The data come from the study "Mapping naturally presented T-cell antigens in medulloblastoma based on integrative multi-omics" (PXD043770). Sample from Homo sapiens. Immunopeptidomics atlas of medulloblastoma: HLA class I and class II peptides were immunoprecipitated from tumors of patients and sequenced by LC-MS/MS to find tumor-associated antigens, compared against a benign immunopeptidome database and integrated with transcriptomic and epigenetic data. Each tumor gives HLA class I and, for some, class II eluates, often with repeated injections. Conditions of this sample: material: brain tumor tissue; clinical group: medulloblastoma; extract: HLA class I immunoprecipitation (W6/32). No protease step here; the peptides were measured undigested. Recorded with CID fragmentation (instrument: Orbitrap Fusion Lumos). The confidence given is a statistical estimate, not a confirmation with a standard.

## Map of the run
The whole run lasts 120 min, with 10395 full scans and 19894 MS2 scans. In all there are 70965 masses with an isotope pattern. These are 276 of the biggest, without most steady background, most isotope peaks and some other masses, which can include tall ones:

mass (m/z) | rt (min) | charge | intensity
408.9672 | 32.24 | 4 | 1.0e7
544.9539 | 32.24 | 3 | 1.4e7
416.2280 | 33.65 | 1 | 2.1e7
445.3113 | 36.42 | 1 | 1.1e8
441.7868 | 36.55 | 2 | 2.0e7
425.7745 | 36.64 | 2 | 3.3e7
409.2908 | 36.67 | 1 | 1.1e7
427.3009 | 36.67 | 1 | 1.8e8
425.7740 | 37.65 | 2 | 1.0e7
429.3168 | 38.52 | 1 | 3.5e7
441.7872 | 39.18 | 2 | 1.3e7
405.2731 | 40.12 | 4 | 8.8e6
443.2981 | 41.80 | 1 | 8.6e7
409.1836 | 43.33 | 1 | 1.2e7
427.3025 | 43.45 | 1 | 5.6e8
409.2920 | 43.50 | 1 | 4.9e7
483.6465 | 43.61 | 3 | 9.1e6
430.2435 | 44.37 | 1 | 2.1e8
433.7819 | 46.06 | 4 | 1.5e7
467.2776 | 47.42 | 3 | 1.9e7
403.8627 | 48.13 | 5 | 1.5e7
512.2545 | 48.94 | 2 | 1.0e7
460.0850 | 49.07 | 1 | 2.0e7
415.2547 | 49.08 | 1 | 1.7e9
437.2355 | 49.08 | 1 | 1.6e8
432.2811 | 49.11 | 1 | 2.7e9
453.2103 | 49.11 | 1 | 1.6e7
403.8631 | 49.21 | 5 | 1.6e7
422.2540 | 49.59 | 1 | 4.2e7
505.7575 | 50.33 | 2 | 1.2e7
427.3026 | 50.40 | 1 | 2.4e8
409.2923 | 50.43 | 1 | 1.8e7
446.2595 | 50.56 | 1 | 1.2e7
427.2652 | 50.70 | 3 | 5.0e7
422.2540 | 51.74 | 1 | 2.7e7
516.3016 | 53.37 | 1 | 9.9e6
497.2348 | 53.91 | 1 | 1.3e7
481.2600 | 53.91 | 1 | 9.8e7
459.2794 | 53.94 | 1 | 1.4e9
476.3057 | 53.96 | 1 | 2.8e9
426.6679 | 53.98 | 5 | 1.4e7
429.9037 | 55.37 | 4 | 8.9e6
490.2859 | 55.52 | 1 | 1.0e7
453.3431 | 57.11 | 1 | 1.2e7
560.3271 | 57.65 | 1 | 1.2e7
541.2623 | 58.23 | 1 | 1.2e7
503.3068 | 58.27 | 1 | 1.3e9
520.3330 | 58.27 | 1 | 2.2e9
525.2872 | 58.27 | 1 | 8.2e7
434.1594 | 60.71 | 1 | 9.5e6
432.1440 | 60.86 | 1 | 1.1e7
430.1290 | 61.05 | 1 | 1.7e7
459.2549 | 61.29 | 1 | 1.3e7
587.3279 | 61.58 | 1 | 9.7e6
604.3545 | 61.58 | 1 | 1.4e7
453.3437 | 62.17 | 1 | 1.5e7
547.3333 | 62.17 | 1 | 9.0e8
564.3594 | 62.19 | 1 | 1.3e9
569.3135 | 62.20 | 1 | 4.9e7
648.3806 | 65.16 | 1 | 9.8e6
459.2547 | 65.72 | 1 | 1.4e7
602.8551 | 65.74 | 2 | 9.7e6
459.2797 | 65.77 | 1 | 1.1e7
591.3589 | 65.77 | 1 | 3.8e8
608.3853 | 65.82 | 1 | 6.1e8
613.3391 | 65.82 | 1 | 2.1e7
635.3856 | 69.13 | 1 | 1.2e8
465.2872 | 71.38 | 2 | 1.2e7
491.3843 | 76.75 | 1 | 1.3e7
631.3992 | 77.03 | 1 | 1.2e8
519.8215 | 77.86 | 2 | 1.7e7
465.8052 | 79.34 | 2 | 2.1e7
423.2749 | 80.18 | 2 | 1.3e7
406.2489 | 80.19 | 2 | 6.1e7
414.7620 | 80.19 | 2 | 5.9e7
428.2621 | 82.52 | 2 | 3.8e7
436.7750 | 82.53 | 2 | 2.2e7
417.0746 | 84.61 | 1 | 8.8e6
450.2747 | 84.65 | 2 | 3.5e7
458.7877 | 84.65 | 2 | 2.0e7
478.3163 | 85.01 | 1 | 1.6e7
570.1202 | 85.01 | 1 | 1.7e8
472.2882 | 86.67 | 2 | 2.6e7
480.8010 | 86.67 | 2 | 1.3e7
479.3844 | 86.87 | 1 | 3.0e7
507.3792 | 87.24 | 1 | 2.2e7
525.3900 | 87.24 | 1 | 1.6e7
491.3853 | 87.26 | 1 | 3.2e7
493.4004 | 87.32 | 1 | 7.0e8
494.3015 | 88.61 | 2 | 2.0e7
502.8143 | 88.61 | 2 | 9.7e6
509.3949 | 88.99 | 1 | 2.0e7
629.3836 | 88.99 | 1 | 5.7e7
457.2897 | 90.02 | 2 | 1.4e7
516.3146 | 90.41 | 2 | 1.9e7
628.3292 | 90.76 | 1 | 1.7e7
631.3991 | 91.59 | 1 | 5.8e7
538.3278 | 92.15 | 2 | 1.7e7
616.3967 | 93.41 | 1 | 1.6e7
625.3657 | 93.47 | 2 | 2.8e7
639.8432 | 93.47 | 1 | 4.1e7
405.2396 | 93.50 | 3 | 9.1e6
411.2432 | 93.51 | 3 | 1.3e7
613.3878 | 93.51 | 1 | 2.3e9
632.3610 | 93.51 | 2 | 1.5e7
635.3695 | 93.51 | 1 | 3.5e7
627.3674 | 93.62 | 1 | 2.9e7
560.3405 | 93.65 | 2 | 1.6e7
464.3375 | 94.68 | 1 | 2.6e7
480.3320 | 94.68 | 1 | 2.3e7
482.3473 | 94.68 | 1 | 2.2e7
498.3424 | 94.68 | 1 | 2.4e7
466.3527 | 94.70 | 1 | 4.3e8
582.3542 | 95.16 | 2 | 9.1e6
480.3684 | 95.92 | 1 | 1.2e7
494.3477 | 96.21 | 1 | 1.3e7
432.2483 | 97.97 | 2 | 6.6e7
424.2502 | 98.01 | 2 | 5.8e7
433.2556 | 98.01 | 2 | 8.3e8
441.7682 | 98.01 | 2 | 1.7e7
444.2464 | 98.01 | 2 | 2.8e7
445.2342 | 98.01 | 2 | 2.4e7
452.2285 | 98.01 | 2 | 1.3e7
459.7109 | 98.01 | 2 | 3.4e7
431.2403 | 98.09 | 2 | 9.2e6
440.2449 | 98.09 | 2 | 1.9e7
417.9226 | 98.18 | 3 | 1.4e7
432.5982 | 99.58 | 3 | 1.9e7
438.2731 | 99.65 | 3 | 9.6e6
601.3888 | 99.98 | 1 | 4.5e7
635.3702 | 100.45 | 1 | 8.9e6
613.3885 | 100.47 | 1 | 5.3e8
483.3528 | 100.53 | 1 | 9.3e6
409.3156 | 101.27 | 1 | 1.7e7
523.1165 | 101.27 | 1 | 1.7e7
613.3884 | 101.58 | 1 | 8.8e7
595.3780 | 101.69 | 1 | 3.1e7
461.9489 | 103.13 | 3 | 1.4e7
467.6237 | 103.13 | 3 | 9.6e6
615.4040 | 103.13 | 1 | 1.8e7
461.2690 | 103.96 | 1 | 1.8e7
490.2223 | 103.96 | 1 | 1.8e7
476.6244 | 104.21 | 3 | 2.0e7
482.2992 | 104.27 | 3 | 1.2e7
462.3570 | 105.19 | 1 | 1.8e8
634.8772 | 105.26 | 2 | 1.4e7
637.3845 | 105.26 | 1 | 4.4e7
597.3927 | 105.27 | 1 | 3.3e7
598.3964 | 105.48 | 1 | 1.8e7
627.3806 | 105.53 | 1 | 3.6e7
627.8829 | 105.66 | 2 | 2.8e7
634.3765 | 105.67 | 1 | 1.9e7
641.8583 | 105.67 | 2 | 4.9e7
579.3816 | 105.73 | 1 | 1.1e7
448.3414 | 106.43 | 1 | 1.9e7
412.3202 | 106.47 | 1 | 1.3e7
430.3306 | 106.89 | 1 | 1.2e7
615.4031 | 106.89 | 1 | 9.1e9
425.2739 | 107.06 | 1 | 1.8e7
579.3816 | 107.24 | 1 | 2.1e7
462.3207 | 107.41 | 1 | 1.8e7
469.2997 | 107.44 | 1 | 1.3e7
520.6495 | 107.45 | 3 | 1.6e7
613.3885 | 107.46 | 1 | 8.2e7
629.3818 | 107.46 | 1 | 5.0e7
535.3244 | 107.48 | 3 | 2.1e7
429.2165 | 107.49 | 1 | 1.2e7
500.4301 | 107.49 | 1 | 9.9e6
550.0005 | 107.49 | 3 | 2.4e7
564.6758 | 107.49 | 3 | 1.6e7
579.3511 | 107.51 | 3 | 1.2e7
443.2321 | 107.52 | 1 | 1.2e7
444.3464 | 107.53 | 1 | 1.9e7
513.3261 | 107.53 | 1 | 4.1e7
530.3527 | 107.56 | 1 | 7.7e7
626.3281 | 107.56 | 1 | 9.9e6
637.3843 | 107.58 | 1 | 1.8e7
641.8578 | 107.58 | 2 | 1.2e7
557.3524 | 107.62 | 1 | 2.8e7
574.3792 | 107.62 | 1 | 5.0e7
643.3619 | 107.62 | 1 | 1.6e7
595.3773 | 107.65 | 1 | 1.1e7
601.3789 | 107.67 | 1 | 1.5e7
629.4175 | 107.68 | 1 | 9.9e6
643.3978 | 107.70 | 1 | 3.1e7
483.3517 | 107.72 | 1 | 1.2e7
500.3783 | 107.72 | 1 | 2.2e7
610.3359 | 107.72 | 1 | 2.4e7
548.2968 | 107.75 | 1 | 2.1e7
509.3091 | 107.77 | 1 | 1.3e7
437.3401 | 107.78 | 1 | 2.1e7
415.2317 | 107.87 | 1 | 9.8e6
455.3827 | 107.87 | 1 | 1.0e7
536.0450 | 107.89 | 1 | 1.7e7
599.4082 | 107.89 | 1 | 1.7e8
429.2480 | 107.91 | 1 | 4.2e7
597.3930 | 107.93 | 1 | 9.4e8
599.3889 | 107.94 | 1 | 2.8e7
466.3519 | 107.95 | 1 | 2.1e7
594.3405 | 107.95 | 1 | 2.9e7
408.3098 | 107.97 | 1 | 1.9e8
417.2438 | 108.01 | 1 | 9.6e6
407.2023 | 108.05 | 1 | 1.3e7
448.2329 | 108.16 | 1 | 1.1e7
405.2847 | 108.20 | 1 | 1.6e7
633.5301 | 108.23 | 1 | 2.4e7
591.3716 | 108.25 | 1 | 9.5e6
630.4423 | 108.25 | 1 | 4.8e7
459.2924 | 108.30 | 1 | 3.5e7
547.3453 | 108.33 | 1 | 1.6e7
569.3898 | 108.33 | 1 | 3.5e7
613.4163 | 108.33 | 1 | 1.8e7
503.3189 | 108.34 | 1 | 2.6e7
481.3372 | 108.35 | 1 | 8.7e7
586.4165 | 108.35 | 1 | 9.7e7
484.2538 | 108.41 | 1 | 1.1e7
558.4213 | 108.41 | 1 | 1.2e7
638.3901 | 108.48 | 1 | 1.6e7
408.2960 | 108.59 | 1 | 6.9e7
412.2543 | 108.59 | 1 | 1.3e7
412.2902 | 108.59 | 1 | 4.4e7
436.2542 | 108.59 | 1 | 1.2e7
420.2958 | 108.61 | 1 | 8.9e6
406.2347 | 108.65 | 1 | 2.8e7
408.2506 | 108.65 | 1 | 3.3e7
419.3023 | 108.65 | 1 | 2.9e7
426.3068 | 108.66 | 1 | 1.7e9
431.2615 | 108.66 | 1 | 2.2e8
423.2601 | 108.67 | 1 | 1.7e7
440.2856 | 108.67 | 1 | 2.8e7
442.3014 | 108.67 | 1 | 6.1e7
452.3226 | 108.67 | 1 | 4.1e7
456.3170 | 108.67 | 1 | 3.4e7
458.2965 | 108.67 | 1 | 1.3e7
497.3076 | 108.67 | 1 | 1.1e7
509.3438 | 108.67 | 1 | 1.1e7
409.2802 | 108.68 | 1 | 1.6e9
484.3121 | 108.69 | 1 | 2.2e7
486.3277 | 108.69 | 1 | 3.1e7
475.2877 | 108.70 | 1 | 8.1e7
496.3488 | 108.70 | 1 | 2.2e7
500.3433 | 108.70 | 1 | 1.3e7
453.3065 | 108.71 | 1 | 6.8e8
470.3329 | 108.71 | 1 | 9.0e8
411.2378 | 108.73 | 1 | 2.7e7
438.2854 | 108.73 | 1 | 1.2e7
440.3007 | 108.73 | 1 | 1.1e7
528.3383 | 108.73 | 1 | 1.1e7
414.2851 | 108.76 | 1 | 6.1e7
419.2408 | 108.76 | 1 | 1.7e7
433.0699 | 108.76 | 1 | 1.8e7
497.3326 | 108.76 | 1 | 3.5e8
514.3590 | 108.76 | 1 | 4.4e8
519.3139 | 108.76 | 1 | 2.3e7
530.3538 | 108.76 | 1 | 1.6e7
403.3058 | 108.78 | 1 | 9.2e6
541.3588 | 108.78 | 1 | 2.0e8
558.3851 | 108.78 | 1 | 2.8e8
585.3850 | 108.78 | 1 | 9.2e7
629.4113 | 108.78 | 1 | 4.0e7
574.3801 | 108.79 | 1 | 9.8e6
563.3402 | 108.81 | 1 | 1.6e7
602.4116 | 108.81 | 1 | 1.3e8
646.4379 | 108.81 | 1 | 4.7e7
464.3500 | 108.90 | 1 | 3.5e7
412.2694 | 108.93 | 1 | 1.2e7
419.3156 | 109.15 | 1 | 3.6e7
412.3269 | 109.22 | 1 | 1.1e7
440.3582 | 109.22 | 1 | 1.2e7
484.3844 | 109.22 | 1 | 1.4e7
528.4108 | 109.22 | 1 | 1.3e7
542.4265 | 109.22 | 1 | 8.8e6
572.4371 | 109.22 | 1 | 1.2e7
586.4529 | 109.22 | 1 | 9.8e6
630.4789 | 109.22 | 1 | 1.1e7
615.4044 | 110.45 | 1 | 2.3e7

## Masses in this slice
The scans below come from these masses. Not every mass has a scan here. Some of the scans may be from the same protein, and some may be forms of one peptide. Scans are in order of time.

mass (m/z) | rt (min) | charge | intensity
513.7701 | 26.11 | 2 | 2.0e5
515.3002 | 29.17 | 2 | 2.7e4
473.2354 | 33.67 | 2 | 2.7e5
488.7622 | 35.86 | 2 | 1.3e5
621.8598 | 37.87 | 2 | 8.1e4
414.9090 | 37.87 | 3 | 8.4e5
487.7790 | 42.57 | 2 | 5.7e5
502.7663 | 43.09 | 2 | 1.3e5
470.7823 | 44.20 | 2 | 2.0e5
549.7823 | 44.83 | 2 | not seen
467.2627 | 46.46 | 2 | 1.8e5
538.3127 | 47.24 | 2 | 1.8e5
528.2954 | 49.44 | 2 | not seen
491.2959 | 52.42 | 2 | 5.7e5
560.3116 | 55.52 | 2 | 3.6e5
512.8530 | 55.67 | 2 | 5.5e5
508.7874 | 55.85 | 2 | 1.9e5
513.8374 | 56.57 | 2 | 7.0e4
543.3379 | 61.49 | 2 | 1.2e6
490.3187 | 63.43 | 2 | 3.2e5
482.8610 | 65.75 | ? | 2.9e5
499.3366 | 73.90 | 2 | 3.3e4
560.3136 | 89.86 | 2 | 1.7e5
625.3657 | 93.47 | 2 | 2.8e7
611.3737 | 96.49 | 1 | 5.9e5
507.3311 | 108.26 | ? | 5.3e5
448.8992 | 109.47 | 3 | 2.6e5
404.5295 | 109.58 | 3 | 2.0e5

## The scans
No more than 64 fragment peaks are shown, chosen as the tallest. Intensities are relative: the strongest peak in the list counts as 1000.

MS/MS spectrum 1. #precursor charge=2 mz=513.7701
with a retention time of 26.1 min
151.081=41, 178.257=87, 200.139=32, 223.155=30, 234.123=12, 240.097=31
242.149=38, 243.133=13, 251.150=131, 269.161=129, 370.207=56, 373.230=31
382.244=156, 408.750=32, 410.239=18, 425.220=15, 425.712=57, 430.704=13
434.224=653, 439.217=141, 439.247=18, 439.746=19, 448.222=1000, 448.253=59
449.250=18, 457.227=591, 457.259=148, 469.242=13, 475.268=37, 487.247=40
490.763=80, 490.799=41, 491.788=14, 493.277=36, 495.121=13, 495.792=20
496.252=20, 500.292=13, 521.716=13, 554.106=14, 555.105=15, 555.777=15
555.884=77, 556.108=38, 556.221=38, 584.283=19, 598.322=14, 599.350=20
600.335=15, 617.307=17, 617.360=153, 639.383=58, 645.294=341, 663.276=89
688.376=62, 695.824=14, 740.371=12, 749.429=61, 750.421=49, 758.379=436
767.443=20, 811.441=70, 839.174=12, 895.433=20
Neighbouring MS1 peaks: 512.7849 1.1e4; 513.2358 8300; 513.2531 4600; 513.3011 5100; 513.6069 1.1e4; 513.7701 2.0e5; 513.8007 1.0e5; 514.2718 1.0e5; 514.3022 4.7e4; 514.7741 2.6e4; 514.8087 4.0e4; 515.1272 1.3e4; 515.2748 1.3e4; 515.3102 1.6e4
Annotated peaks:
- y2, 269.161
- y3, 382.244
- y5, 598.322
- y7, 811.441
- b6, 645.294
- b7, 758.379
- b8, 895.433
- b8²⁺, 448.222
- y2-H2O, 251.150
- y4-H2O, 493.277
- b7-H2O, 740.371
- b8-H2O²⁺, 439.217
- int(EL), 243.133
Candidate sequences:
#1 SQGRSELHI (firm, 99%)
Source protein: Basigin (BSG, P35613)

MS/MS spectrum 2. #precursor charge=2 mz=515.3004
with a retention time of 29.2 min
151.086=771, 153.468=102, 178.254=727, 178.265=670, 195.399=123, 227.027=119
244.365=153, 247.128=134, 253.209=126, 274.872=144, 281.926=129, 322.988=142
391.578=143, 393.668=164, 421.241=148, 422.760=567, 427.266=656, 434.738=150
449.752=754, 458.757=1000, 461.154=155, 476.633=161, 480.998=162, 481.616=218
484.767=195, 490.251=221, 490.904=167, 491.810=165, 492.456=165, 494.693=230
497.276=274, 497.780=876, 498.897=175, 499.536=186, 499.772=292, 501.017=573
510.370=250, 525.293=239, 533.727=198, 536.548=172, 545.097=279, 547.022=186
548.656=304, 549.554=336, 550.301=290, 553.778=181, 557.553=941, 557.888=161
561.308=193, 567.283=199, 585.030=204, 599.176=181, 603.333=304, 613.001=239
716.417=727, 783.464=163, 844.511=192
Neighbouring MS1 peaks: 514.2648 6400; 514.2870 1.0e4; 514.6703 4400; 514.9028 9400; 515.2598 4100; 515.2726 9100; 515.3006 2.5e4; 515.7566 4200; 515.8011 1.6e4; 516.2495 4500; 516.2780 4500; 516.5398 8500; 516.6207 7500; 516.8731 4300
Annotated peaks:
- y2, 247.128
- y4, 490.251
- y5, 603.333
- y6, 716.417
- y7, 844.511
- y7²⁺, 422.760
- b4, 427.266
- b7, 783.464
- b8²⁺, 449.752
Candidate sequences:
#1 GQKIIKDDI (firm, 99%)
Source protein: Nesprin-2 (SYNE2, Q8WXH0)

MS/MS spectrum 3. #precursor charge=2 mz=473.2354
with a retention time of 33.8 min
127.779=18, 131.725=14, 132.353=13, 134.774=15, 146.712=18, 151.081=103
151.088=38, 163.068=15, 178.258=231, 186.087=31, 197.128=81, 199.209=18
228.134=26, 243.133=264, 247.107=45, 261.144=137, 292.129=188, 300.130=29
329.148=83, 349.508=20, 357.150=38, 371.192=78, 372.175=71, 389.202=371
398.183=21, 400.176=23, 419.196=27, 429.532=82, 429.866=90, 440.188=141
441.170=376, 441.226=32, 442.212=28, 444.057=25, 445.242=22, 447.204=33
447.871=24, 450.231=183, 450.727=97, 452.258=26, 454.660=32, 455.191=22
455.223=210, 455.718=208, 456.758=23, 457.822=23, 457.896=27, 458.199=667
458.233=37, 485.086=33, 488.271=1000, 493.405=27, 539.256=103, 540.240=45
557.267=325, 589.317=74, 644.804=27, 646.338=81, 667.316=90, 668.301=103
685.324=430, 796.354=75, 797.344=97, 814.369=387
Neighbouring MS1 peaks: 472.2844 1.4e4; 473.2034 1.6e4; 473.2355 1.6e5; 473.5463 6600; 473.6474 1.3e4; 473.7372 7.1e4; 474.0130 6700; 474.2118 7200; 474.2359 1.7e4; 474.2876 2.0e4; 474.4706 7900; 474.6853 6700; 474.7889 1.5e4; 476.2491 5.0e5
Annotated peaks:
- y2, 261.144
- y3, 389.202
- y4, 488.271
- y5, 589.317
- y6, 646.338
- b2, 186.087
- b3, 300.130
- b4, 357.150
- b5, 458.199
- b6, 557.267
- b7, 685.324
- b8, 814.369
- y2-H2O, 243.133
- y3-H2O, 371.192
- y3-NH3, 372.175
- b5-H2O, 440.188
- b5-NH3, 441.170
- b6-H2O, 539.256
- b6-NH3, 540.240
- b7-H2O, 667.316
- b7-NH3, 668.301
- b8-H2O, 796.354
- b8-NH3, 797.344
- int(VQ), 228.134
Candidate sequences:
#1 GQNGTVQEI (firm, 98%)
Source protein: Far upstream element-binding protein 2 (KHSRP, Q92945)

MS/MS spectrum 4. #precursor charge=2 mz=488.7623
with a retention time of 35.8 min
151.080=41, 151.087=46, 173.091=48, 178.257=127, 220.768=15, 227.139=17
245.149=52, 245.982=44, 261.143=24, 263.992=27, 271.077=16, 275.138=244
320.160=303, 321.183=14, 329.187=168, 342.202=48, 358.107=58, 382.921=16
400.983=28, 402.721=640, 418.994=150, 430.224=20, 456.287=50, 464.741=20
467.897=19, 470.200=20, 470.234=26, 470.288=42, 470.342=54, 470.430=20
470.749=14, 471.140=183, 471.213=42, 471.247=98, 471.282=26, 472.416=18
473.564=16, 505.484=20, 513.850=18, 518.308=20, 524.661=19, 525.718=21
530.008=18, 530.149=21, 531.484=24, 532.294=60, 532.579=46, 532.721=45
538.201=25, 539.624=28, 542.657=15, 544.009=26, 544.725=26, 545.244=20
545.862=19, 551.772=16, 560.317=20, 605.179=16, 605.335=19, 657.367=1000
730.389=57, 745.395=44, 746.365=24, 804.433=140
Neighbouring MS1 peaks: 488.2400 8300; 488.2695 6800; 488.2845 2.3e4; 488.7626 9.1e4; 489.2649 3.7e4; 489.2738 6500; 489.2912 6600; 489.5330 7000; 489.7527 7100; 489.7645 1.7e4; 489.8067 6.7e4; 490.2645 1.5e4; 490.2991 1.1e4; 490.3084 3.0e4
Annotated peaks:
- y5, 560.317
- y6, 657.367
- y6²⁺, 329.187
- y7, 804.433
- y7²⁺, 402.721
- b2, 173.091
- b3, 320.160
- b7, 745.395
- b8²⁺, 430.224
- b5-H2O, 470.234
Candidate sequences:
#1 TAFPATRNV (good, 95%)
Source protein: ER membrane protein complex subunit 1 (EMC1, Q8N766)

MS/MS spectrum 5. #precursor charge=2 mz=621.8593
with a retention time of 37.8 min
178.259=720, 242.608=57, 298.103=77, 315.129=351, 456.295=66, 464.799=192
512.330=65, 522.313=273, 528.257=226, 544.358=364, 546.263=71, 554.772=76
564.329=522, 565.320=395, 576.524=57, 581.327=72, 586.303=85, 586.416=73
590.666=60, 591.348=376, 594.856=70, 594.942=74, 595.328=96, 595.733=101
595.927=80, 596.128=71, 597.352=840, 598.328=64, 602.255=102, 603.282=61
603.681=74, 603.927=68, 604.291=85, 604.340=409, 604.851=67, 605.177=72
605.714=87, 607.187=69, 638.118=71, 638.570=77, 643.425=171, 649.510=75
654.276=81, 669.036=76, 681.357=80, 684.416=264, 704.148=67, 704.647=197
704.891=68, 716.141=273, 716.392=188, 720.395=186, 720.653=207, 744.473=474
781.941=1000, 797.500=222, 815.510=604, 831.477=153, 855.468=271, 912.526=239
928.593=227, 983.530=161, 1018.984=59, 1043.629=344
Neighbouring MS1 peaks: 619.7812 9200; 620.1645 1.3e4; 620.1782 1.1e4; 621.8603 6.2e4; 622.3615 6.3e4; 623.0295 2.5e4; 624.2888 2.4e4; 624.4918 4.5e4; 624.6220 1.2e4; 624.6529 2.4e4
Annotated peaks:
- y4, 544.358
- y5, 643.425
- y6, 744.473
- y7, 815.510
- y8, 928.593
- y8²⁺, 464.799
- y9, 1043.629
- y9²⁺, 522.313
- b3, 315.129
- b8, 855.468
- b9, 983.530
- y7-H2O, 797.500
- b3-NH3, 298.103
- b7-H2O, 681.357
- int(VRQK), 512.330
Candidate sequences:
#1 AQDLATVRQKL (firm, 99%)
Source protein: Glial fibrillary acidic protein (GFAP, P14136)

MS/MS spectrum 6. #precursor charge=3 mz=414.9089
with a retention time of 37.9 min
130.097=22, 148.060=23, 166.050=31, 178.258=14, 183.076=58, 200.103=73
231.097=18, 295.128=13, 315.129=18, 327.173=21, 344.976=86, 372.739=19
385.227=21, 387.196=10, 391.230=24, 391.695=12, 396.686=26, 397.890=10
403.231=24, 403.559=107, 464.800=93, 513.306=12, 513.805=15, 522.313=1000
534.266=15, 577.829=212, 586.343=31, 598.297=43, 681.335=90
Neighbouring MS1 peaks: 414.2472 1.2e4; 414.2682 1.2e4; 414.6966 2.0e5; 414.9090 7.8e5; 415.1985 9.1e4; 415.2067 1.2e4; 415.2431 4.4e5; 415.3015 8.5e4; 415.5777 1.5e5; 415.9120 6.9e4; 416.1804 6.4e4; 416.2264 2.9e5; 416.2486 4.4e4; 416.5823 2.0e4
Same neutral mass as scan 5, in a different charge state and at about the same time. Recurring here: that scan's b3, y8²⁺ and y9²⁺.
Annotated peaks:
- y6²⁺, 372.739
- y8²⁺, 464.800
- y9²⁺, 522.313
- y10²⁺, 586.343
- y10³⁺, 391.230
- b2, 200.103
- b3, 315.129
- y9-H2O²⁺, 513.306
- y10-NH3²⁺, 577.829
- b2-NH3, 183.076
- y9-H2O²⁺+i, 513.805
Candidate sequences:
#1 AQDLATVRQKL (good, 90%)
Source protein: Glial fibrillary acidic protein (GFAP, P14136)

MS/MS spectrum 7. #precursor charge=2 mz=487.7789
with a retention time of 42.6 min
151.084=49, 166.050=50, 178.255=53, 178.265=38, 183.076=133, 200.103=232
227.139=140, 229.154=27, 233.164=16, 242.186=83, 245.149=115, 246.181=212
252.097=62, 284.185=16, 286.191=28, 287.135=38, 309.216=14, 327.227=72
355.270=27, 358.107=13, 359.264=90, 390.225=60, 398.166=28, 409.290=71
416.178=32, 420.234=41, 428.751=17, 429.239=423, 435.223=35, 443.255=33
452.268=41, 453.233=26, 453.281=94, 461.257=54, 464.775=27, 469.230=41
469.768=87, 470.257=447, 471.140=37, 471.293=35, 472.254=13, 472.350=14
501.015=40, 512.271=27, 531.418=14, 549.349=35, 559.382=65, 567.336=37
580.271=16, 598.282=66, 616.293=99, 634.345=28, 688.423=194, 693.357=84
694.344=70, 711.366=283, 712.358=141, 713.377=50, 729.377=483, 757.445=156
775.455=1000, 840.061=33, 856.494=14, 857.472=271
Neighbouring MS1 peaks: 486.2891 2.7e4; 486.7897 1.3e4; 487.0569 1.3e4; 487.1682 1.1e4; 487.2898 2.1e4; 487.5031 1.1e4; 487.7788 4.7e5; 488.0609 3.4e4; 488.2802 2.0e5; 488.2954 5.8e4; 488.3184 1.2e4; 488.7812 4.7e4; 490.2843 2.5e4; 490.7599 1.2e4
Annotated peaks:
- y2, 246.181
- y3, 359.264
- y4, 472.350
- y5, 559.382
- y6, 688.423
- y7, 775.455
- b2, 200.103
- b3, 287.135
- b4, 416.178
- b6, 616.293
- b7, 729.377
- b8, 857.472
- b8²⁺, 429.239
- y2-NH3, 229.154
- y7-H2O, 757.445
- y8-H2O²⁺, 443.255
- b2-NH3, 183.076
- b4-H2O, 398.166
- b6-H2O, 598.282
- b7-H2O, 711.366
- b8-H2O²⁺, 420.234
- int(LK), 242.186
- int(ILK), 355.270
Candidate sequences:
#1 AQSESILKV (firm, 99%)
Source protein: Inverted formin-2 (INF2, Q27J81)

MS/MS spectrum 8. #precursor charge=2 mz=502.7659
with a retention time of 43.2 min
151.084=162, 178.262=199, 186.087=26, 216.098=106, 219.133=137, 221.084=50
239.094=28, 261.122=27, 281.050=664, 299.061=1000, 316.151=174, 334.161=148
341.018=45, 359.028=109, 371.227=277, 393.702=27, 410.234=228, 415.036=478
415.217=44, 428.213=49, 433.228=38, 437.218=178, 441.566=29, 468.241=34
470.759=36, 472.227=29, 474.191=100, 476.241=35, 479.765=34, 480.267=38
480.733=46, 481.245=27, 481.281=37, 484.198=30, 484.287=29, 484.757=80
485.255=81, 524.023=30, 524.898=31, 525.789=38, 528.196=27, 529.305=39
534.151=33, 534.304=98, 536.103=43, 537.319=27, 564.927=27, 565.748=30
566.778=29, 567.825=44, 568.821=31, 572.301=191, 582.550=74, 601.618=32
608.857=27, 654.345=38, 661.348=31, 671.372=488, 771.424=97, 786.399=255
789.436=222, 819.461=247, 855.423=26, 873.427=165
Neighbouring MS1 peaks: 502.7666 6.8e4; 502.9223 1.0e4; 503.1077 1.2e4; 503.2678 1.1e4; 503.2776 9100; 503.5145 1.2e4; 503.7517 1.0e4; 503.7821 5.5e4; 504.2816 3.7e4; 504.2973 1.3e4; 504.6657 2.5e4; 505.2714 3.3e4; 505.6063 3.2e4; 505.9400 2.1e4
Annotated peaks:
- y2, 219.133
- y3, 334.161
- y4, 433.228
- y7, 789.436
- b2, 216.098
- b5, 572.301
- b6, 671.372
- b7, 786.399
- b7²⁺, 393.702
- b8, 873.427
- b8²⁺, 437.218
- y3-H2O, 316.151
- y4-H2O, 415.217
- y7-H2O, 771.424
- b6-NH3, 654.345
- b8-H2O, 855.423
- b8-H2O²⁺, 428.213
Candidate sequences:
#1 SQKDIVDSI (firm, 99%)
Source protein: Annexin A3 (ANXA3, P12429)

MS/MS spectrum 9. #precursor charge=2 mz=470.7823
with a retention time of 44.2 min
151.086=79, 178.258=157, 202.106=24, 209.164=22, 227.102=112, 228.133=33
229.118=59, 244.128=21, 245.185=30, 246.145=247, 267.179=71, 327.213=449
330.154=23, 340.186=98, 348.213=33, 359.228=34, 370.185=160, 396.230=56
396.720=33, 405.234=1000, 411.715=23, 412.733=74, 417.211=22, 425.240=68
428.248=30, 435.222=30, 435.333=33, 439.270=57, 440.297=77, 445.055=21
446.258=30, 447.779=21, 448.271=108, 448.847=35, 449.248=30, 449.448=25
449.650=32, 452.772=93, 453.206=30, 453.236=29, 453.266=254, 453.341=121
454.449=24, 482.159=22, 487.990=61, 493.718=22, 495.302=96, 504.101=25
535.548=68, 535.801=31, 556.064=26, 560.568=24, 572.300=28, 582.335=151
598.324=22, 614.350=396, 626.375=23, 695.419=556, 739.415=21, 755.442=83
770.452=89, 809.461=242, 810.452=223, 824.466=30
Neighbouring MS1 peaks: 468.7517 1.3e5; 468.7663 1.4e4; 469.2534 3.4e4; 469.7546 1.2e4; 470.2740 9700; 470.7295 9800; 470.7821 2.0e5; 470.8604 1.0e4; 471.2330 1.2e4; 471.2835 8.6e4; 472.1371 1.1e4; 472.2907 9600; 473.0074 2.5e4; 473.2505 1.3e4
Annotated peaks:
- y2, 246.145
- y3, 359.228
- y4, 446.258
- y6, 614.350
- y7, 770.452
- b3, 327.213
- b5, 495.302
- b6, 582.335
- b7, 695.419
- b7²⁺, 348.213
- b8, 809.461
- b8²⁺, 405.234
- y2-H2O, 228.133
- y2-NH3, 229.118
- y4-H2O, 428.248
- b8-H2O²⁺, 396.230
- b8-NH3²⁺, 396.720
Candidate sequences:
#1 AVRPASLNL (firm, 99%)
Source protein: Dedicator of cytokinesis protein 7 (DOCK7, Q96N67)

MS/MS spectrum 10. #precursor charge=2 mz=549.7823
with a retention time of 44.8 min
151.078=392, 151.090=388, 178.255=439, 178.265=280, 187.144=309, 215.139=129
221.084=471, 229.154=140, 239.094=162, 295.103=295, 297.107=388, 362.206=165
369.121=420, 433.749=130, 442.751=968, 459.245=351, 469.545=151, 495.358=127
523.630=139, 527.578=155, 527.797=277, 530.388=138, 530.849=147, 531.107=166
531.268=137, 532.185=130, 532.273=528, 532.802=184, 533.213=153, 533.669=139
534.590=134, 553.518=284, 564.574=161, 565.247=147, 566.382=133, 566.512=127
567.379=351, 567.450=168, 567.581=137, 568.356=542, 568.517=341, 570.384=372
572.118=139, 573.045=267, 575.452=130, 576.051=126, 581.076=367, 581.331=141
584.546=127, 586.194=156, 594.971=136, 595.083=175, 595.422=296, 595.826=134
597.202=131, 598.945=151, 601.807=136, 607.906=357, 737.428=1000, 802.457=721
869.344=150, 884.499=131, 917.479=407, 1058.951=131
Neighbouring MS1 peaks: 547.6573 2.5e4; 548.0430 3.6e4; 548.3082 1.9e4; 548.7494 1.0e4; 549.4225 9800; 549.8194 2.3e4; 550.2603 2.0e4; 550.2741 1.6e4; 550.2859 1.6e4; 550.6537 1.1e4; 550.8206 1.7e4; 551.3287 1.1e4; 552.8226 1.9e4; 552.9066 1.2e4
Annotated peaks:
- y2, 297.107
- b5, 568.356
- b7, 802.457
- b8, 917.479
- b8²⁺, 459.245
Candidate sequences:
#1 AVRIQAYDY (good, 90%)
Source protein: Rho-related GTP-binding protein RhoB (RHOB, P62745)

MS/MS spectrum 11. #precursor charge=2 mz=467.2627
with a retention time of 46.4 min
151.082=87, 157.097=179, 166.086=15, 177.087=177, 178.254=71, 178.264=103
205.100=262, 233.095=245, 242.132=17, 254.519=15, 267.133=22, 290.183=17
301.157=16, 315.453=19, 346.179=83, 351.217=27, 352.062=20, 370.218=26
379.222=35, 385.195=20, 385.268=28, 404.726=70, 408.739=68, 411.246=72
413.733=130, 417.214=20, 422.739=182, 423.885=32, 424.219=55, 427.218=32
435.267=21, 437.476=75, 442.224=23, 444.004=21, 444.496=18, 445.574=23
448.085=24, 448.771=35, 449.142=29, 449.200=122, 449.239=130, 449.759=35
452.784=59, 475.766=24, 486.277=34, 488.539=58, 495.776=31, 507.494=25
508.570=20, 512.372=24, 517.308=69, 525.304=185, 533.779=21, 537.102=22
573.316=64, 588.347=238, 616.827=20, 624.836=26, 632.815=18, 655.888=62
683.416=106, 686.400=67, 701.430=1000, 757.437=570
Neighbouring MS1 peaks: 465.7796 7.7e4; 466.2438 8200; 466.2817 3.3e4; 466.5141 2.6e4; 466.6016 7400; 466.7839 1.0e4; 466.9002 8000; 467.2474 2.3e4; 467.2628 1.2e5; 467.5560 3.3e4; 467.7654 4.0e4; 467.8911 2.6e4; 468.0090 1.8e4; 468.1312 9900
Annotated peaks:
- y2, 177.087
- y5, 517.308
- y6, 588.347
- y7, 701.430
- y7²⁺, 351.217
- b2, 233.095
- b3, 346.179
- b4, 417.214
- b5, 573.316
- b6, 686.400
- b7, 757.437
- b7²⁺, 379.222
- b8²⁺, 422.739
- y7-H2O, 683.416
- b7-H2O²⁺, 370.218
- b8-H2O²⁺, 413.733
- a2, 205.100
Candidate sequences:
#1 TMLARLASA (firm, 99%)
Source protein: Chondroitin sulfate proteoglycan 4 (CSPG4, Q6UVK1)

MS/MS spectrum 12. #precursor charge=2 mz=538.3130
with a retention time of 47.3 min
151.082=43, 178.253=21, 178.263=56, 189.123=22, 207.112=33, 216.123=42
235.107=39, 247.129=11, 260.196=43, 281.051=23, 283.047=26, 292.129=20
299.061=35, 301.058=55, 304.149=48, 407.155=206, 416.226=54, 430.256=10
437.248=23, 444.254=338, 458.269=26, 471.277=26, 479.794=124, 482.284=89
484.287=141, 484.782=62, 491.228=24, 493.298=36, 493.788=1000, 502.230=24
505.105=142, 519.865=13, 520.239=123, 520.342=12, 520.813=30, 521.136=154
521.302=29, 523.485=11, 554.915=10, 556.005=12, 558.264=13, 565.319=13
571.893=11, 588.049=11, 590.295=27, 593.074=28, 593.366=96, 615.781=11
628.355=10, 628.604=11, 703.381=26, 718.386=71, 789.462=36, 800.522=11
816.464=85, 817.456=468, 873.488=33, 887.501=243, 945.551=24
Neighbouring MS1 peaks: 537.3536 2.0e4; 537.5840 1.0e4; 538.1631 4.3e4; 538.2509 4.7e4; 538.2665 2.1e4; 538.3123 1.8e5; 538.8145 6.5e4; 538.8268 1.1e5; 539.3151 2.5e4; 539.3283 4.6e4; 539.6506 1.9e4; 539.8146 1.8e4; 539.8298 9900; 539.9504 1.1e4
Annotated peaks:
- y2, 189.123
- y8, 800.522
- b4, 491.228
- b5, 590.295
- b6, 703.381
- b7, 816.464
- b8, 887.501
- b8²⁺, 444.254
- b9²⁺, 493.788
- b9-H2O²⁺, 484.782
Candidate sequences:
#1 M[Oxidation]QSKVLLAVA (firm, 99%)
Source protein: Vascular endothelial growth factor receptor 2 (KDR, P35968)

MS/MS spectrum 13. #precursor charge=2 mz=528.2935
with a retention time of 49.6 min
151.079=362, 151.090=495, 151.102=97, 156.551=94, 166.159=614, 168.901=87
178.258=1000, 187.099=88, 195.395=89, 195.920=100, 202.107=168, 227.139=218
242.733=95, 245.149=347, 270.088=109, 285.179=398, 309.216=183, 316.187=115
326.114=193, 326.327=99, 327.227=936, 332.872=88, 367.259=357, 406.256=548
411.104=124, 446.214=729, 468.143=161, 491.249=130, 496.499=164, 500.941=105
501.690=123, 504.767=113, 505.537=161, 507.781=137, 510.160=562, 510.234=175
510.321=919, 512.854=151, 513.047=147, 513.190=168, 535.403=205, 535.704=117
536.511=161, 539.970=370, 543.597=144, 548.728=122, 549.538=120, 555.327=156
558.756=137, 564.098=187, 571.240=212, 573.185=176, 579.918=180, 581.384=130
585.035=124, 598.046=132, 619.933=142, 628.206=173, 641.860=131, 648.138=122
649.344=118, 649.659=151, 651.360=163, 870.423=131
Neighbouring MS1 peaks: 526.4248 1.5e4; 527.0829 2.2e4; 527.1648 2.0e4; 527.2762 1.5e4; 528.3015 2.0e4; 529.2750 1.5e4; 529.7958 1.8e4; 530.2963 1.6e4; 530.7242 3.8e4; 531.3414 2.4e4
Annotated peaks: -
Candidate sequences: unidentified

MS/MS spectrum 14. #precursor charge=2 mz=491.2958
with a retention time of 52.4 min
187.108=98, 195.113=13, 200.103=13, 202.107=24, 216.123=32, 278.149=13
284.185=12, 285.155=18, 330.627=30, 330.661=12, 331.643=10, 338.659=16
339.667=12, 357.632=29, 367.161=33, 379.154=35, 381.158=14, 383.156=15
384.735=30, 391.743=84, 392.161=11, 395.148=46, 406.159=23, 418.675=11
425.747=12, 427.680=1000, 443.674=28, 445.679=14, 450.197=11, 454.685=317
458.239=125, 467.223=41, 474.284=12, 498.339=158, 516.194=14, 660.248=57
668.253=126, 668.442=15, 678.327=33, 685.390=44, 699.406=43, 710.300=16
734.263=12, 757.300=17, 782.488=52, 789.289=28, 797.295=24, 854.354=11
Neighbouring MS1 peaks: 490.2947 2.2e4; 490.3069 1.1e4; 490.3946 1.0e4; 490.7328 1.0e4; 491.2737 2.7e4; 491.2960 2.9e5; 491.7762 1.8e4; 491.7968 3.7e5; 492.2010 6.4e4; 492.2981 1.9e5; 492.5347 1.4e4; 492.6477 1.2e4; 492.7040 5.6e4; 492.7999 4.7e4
Annotated peaks:
- y4, 498.339
- y6, 668.442
- y7, 782.488
- y7²⁺, 391.743
- b2, 200.103
- b8²⁺, 425.747
- b5-NH3, 467.223
Candidate sequences:
#1 AQNGIPLRI (good, 90%)
Source protein: Retrotransposon-derived protein PEG10 (PEG10, Q86TG7)

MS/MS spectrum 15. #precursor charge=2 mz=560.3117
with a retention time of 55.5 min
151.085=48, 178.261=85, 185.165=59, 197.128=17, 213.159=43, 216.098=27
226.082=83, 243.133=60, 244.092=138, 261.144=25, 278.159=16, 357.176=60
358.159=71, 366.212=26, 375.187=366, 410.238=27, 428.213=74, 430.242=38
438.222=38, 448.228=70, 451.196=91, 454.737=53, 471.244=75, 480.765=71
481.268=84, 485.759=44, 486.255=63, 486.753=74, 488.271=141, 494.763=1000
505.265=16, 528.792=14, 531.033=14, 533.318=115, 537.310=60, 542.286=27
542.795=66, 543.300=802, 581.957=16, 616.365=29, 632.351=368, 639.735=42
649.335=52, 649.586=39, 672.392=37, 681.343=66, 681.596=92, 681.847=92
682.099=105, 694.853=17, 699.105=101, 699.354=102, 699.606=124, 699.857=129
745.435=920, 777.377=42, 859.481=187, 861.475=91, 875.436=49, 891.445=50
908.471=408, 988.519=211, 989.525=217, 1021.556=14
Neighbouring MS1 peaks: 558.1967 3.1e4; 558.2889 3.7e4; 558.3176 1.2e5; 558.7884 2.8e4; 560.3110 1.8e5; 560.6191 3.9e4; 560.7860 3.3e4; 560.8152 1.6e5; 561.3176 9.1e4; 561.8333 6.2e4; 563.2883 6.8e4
Annotated peaks:
- y2, 261.144
- y3, 375.187
- y4, 488.271
- y6, 672.392
- b3, 448.228
- b5, 632.351
- b6, 745.435
- b7, 859.481
- b7²⁺, 430.242
- b8, 988.519
- b8²⁺, 494.763
- y2-H2O, 243.133
- y3-H2O, 357.176
- y3-NH3, 358.159
- y4-NH3, 471.244
- y5-NH3, 542.286
- b4-H2O, 543.300
- b8-H2O²⁺, 485.759
- b8-NH3²⁺, 486.255
- int(NE-CO), 216.098
- int(NE-H2O), 226.082
- int(NE), 244.092
- int(AINE), 428.213
- b8-NH3²⁺+i, 486.753
- b8+i, 989.525
Candidate sequences:
#1 RQYLAINEI (firm, 99%)
Source protein: Inositol 1,4,5-trisphosphate-gated calcium channel ITPR1 (ITPR1, Q14643)

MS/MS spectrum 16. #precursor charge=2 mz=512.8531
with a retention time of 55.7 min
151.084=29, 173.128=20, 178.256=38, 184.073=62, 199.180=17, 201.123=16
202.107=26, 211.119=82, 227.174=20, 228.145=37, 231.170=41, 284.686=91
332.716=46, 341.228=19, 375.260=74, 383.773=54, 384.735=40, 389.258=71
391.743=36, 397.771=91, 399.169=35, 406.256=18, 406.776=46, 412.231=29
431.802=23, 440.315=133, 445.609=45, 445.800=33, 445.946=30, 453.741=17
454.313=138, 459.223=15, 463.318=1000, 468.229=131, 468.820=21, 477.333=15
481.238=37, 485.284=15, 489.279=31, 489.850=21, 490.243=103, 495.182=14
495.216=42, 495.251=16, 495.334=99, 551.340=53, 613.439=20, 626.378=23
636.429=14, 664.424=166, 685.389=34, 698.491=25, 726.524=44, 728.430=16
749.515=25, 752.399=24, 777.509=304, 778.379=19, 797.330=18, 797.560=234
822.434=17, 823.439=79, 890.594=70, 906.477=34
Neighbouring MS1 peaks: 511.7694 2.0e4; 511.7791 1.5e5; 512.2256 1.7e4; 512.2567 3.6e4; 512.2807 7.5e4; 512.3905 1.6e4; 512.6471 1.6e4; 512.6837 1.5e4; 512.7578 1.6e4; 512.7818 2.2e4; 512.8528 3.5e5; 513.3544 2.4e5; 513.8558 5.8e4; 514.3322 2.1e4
Annotated peaks:
- y2, 231.170
- y5, 613.439
- y6, 726.524
- y7, 797.560
- y8²⁺, 477.333
- b2, 228.145
- b5²⁺, 284.686
- b6²⁺, 341.228
- b7²⁺, 397.771
- b8²⁺, 454.313
- y8-NH3²⁺, 468.820
- b2-NH3, 211.119
- b5-NH3, 551.340
- b6-NH3, 664.424
- b6-NH3²⁺, 332.716
- b7-NH3, 777.509
- b7-NH3²⁺, 389.258
- b8-NH3, 890.594
- b8-NH3²⁺, 445.800
Candidate sequences:
#1 ARALRLLLV (firm, 99%)
Source protein: TLR4 interactor with leucine rich repeats (TRIL, Q7L0X0)

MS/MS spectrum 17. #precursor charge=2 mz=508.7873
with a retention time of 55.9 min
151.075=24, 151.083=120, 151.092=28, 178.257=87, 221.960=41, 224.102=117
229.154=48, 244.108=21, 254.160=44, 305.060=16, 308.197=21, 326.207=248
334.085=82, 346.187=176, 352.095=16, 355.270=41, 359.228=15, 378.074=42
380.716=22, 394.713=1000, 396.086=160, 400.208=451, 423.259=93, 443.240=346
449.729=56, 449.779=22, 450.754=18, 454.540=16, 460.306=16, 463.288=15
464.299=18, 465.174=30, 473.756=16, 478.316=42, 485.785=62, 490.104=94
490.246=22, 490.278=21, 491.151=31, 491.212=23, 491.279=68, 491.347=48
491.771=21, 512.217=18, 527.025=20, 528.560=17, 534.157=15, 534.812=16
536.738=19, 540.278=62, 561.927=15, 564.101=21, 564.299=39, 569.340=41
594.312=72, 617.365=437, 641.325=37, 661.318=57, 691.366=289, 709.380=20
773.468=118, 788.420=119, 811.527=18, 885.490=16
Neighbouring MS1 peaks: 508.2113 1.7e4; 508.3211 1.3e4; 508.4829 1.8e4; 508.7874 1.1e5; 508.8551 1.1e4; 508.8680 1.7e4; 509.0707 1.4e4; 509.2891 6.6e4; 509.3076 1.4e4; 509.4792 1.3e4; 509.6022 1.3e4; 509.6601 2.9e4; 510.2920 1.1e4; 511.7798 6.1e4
Annotated peaks:
- y2, 229.154
- y3, 326.207
- y4, 423.259
- y6, 617.365
- y7, 773.468
- b2, 244.108
- b3, 400.208
- b5, 594.312
- b6, 691.366
- b6²⁺, 346.187
- b7, 788.420
- b7²⁺, 394.713
- b8²⁺, 443.240
- y3-H2O, 308.197
- int(RP), 254.160
Candidate sequences:
#1 GWRPPPPPL (firm, 99%)
Source protein: Peptidyl-prolyl cis-trans isomerase FKBP9 (FKBP9, O95302)

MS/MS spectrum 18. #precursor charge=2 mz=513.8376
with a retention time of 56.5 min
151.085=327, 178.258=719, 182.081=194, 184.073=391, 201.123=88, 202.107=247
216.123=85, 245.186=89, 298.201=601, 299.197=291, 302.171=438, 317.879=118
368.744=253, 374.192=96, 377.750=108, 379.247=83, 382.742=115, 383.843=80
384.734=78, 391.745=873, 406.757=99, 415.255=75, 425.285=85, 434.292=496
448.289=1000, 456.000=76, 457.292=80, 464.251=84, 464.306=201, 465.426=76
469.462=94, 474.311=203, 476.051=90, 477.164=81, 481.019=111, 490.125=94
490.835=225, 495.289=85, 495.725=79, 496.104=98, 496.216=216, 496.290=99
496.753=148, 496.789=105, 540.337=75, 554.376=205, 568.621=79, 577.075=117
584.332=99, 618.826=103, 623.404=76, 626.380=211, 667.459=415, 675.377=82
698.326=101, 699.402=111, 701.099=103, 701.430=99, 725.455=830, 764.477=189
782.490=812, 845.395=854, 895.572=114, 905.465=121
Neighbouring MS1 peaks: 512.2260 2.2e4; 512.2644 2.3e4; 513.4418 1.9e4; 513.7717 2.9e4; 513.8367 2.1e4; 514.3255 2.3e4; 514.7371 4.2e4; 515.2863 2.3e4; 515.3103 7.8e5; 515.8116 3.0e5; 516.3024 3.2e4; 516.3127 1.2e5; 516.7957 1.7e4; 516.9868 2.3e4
Annotated peaks:
- y2, 245.186
- y7²⁺, 379.247
- b5, 554.376
- b6, 667.459
- b7, 782.490
- b7²⁺, 391.745
- b8, 895.572
- b8²⁺, 448.289
- b7-H2O, 764.477
- b7-H2O²⁺, 382.742
Candidate sequences:
#1 RLKGVIDLI (firm, 99%)
Source protein: Eukaryotic translation initiation factor 4 gamma 1 (EIF4G1, Q04637)

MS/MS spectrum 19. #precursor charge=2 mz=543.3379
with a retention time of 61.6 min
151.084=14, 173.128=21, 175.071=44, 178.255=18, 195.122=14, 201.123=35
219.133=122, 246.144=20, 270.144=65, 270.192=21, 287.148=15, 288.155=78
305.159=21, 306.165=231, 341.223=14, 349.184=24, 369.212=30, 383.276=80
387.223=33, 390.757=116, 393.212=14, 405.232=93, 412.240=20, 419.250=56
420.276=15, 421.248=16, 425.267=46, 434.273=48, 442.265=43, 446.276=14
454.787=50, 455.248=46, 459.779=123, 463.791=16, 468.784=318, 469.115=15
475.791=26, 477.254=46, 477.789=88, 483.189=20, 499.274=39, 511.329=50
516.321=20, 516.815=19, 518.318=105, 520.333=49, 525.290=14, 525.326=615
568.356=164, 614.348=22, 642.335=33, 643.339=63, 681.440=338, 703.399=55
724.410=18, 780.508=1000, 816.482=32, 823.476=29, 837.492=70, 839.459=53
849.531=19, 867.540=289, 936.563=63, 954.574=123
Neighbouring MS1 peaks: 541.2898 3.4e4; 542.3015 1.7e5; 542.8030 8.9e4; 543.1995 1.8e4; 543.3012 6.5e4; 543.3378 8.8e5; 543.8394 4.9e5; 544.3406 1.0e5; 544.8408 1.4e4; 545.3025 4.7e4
Annotated peaks:
- y2, 219.133
- y3, 306.165
- y4, 405.232
- y5, 518.318
- y7, 703.399
- y8, 816.482
- b2, 270.192
- b3, 383.276
- b5, 568.356
- b6, 681.440
- b6²⁺, 341.223
- b7, 780.508
- b7²⁺, 390.757
- b8, 867.540
- b8²⁺, 434.273
- b9, 954.574
- b9²⁺, 477.789
- y2-H2O, 201.123
- y3-H2O, 288.155
- y4-H2O, 387.223
- b8-H2O, 849.531
- b8-H2O²⁺, 425.267
- b9-H2O, 936.563
- b9-H2O²⁺, 468.784
- int(SS), 175.071
Candidate sequences:
#1 RLIGQIVSSI (firm, 99%)
Source protein: Tubulin alpha-1A chain (TUBA1A, Q71U36) (or a close relative)

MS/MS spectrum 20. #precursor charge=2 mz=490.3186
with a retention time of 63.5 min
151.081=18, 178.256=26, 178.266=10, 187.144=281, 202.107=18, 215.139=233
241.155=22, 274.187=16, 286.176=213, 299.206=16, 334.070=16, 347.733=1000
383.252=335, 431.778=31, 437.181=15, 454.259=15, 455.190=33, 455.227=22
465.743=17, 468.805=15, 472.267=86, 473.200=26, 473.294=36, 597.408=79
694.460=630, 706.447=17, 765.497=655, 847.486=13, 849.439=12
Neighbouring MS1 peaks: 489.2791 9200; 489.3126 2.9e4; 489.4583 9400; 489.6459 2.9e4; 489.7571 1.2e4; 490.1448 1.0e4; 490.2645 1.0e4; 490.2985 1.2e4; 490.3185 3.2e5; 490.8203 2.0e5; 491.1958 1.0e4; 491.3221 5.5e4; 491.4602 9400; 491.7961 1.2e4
Annotated peaks:
- y2, 274.187
- y5, 597.408
- y5²⁺, 299.206
- y6, 694.460
- y6²⁺, 347.733
- y7, 765.497
- y7²⁺, 383.252
- b2, 215.139
- b3, 286.176
- b7, 706.447
- b8²⁺, 431.778
- a2, 187.144
Candidate sequences:
#1 TLAPPLLRV (firm, 99%)
Source protein: Chondroitin sulfate proteoglycan 4 (CSPG4, Q6UVK1)

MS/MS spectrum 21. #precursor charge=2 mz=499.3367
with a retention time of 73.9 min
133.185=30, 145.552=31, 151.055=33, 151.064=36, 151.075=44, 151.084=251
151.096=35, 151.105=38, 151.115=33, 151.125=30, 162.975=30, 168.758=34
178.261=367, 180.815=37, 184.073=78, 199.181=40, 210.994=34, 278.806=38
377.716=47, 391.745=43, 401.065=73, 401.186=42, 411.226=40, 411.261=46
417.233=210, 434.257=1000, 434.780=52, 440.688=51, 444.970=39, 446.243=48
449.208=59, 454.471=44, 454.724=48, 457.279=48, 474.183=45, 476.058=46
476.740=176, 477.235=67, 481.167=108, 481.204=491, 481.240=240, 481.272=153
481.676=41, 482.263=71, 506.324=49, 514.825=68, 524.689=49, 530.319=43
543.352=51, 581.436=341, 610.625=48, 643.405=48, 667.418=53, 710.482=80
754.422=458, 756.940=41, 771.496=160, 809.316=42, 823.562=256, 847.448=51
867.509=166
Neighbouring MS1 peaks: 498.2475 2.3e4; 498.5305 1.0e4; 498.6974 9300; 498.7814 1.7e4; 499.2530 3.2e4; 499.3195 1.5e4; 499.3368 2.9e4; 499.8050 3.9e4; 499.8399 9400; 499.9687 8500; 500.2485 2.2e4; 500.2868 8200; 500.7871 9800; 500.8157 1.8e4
Annotated peaks:
- y4, 417.233
- y5, 530.319
- y6, 643.405
- y7, 771.496
- b5, 581.436
- b6, 710.482
- b7, 823.562
- a2, 199.181
Candidate sequences:
#1 LLKLIEIGV (firm, 99%)
Source protein: Vascular endothelial growth factor receptor 2 (KDR, P35968)

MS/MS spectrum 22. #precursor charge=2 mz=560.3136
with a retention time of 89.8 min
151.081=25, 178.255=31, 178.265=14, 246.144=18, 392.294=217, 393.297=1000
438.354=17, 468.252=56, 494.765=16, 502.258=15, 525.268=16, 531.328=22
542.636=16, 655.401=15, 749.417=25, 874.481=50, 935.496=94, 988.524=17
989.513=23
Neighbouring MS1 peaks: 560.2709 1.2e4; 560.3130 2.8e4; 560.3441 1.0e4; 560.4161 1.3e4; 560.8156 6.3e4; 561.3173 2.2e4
Annotated peaks:
- y2, 246.144
- y6, 749.417
- y7, 935.496
- y7²⁺, 468.252
- b7, 874.481
- b8, 988.524
- b8²⁺, 494.765
Candidate sequences:
#1 ALWDKLFNL (firm, 99%)
Source protein: Nesprin-2 (SYNE2, Q8WXH0)

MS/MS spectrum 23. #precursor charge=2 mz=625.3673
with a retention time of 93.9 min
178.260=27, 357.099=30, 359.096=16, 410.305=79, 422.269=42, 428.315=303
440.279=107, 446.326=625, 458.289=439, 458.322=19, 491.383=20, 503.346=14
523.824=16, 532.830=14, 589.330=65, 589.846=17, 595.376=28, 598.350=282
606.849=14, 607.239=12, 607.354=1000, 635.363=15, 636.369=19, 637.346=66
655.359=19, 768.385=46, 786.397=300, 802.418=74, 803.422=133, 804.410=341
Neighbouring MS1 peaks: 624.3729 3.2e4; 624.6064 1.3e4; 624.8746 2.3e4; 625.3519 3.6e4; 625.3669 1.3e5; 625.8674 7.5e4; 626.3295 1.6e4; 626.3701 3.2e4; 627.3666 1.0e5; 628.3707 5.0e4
Annotated peaks: -
Candidate sequences: unknown

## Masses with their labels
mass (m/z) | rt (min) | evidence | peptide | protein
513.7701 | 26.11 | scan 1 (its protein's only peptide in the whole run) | SQGRSELHI | BSG (rests on one peptide)
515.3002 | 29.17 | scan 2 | GQKIIKDDI | SYNE2
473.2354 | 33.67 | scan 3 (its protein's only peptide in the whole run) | GQNGTVQEI | KHSRP (rests on one peptide)
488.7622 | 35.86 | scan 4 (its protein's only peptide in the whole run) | TAFPATRNV | EMC1 (rests on one peptide)
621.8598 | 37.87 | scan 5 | AQDLATVRQKL | GFAP
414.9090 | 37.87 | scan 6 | AQDLATVRQKL | GFAP
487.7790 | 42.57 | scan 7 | AQSESILKV | INF2
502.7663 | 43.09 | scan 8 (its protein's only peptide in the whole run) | SQKDIVDSI | ANXA3 (rests on one peptide)
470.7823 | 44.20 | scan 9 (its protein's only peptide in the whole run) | AVRPASLNL | DOCK7 (rests on one peptide)
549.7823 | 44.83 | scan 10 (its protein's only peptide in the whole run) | AVRIQAYDY | RHOB (rests on one peptide)
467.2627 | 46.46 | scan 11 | TMLARLASA | CSPG4
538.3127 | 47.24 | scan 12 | M[Oxidation]QSKVLLAVA | KDR
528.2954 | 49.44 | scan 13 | not assigned | -
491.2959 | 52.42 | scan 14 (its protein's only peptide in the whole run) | AQNGIPLRI | PEG10 (rests on one peptide)
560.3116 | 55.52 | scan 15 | RQYLAINEI | ITPR1
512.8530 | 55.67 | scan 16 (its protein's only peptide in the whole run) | ARALRLLLV | TRIL (rests on one peptide)
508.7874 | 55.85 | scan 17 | GWRPPPPPL | FKBP9
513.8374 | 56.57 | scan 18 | RLKGVIDLI | EIF4G1
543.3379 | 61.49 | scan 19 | RLIGQIVSSI | TUBA1A (or a close relative)
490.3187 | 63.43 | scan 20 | TLAPPLLRV | CSPG4
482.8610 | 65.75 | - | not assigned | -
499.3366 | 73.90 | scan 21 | LLKLIEIGV | KDR
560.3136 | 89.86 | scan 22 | ALWDKLFNL | SYNE2
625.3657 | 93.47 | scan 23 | not assigned | -
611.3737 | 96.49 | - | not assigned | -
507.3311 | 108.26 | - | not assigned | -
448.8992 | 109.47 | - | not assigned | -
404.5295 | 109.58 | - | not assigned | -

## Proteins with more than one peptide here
- Scans 2 and 22: 2 peptides of Nesprin-2 (SYNE2, Q8WXH0). These scans cover residues 1646-1654 and 2324-2332 of its 6885 residues.
- Scans 11 and 20: 2 peptides of Chondroitin sulfate proteoglycan 4 (CSPG4, Q6UVK1). These scans cover residues 21-29 and 1374-1382 of its 2322 residues.
- Scans 12 and 21: 2 peptides of Vascular endothelial growth factor receptor 2 (KDR, P35968). These scans cover residues 1-10 and 1326-1334 of its 1356 residues.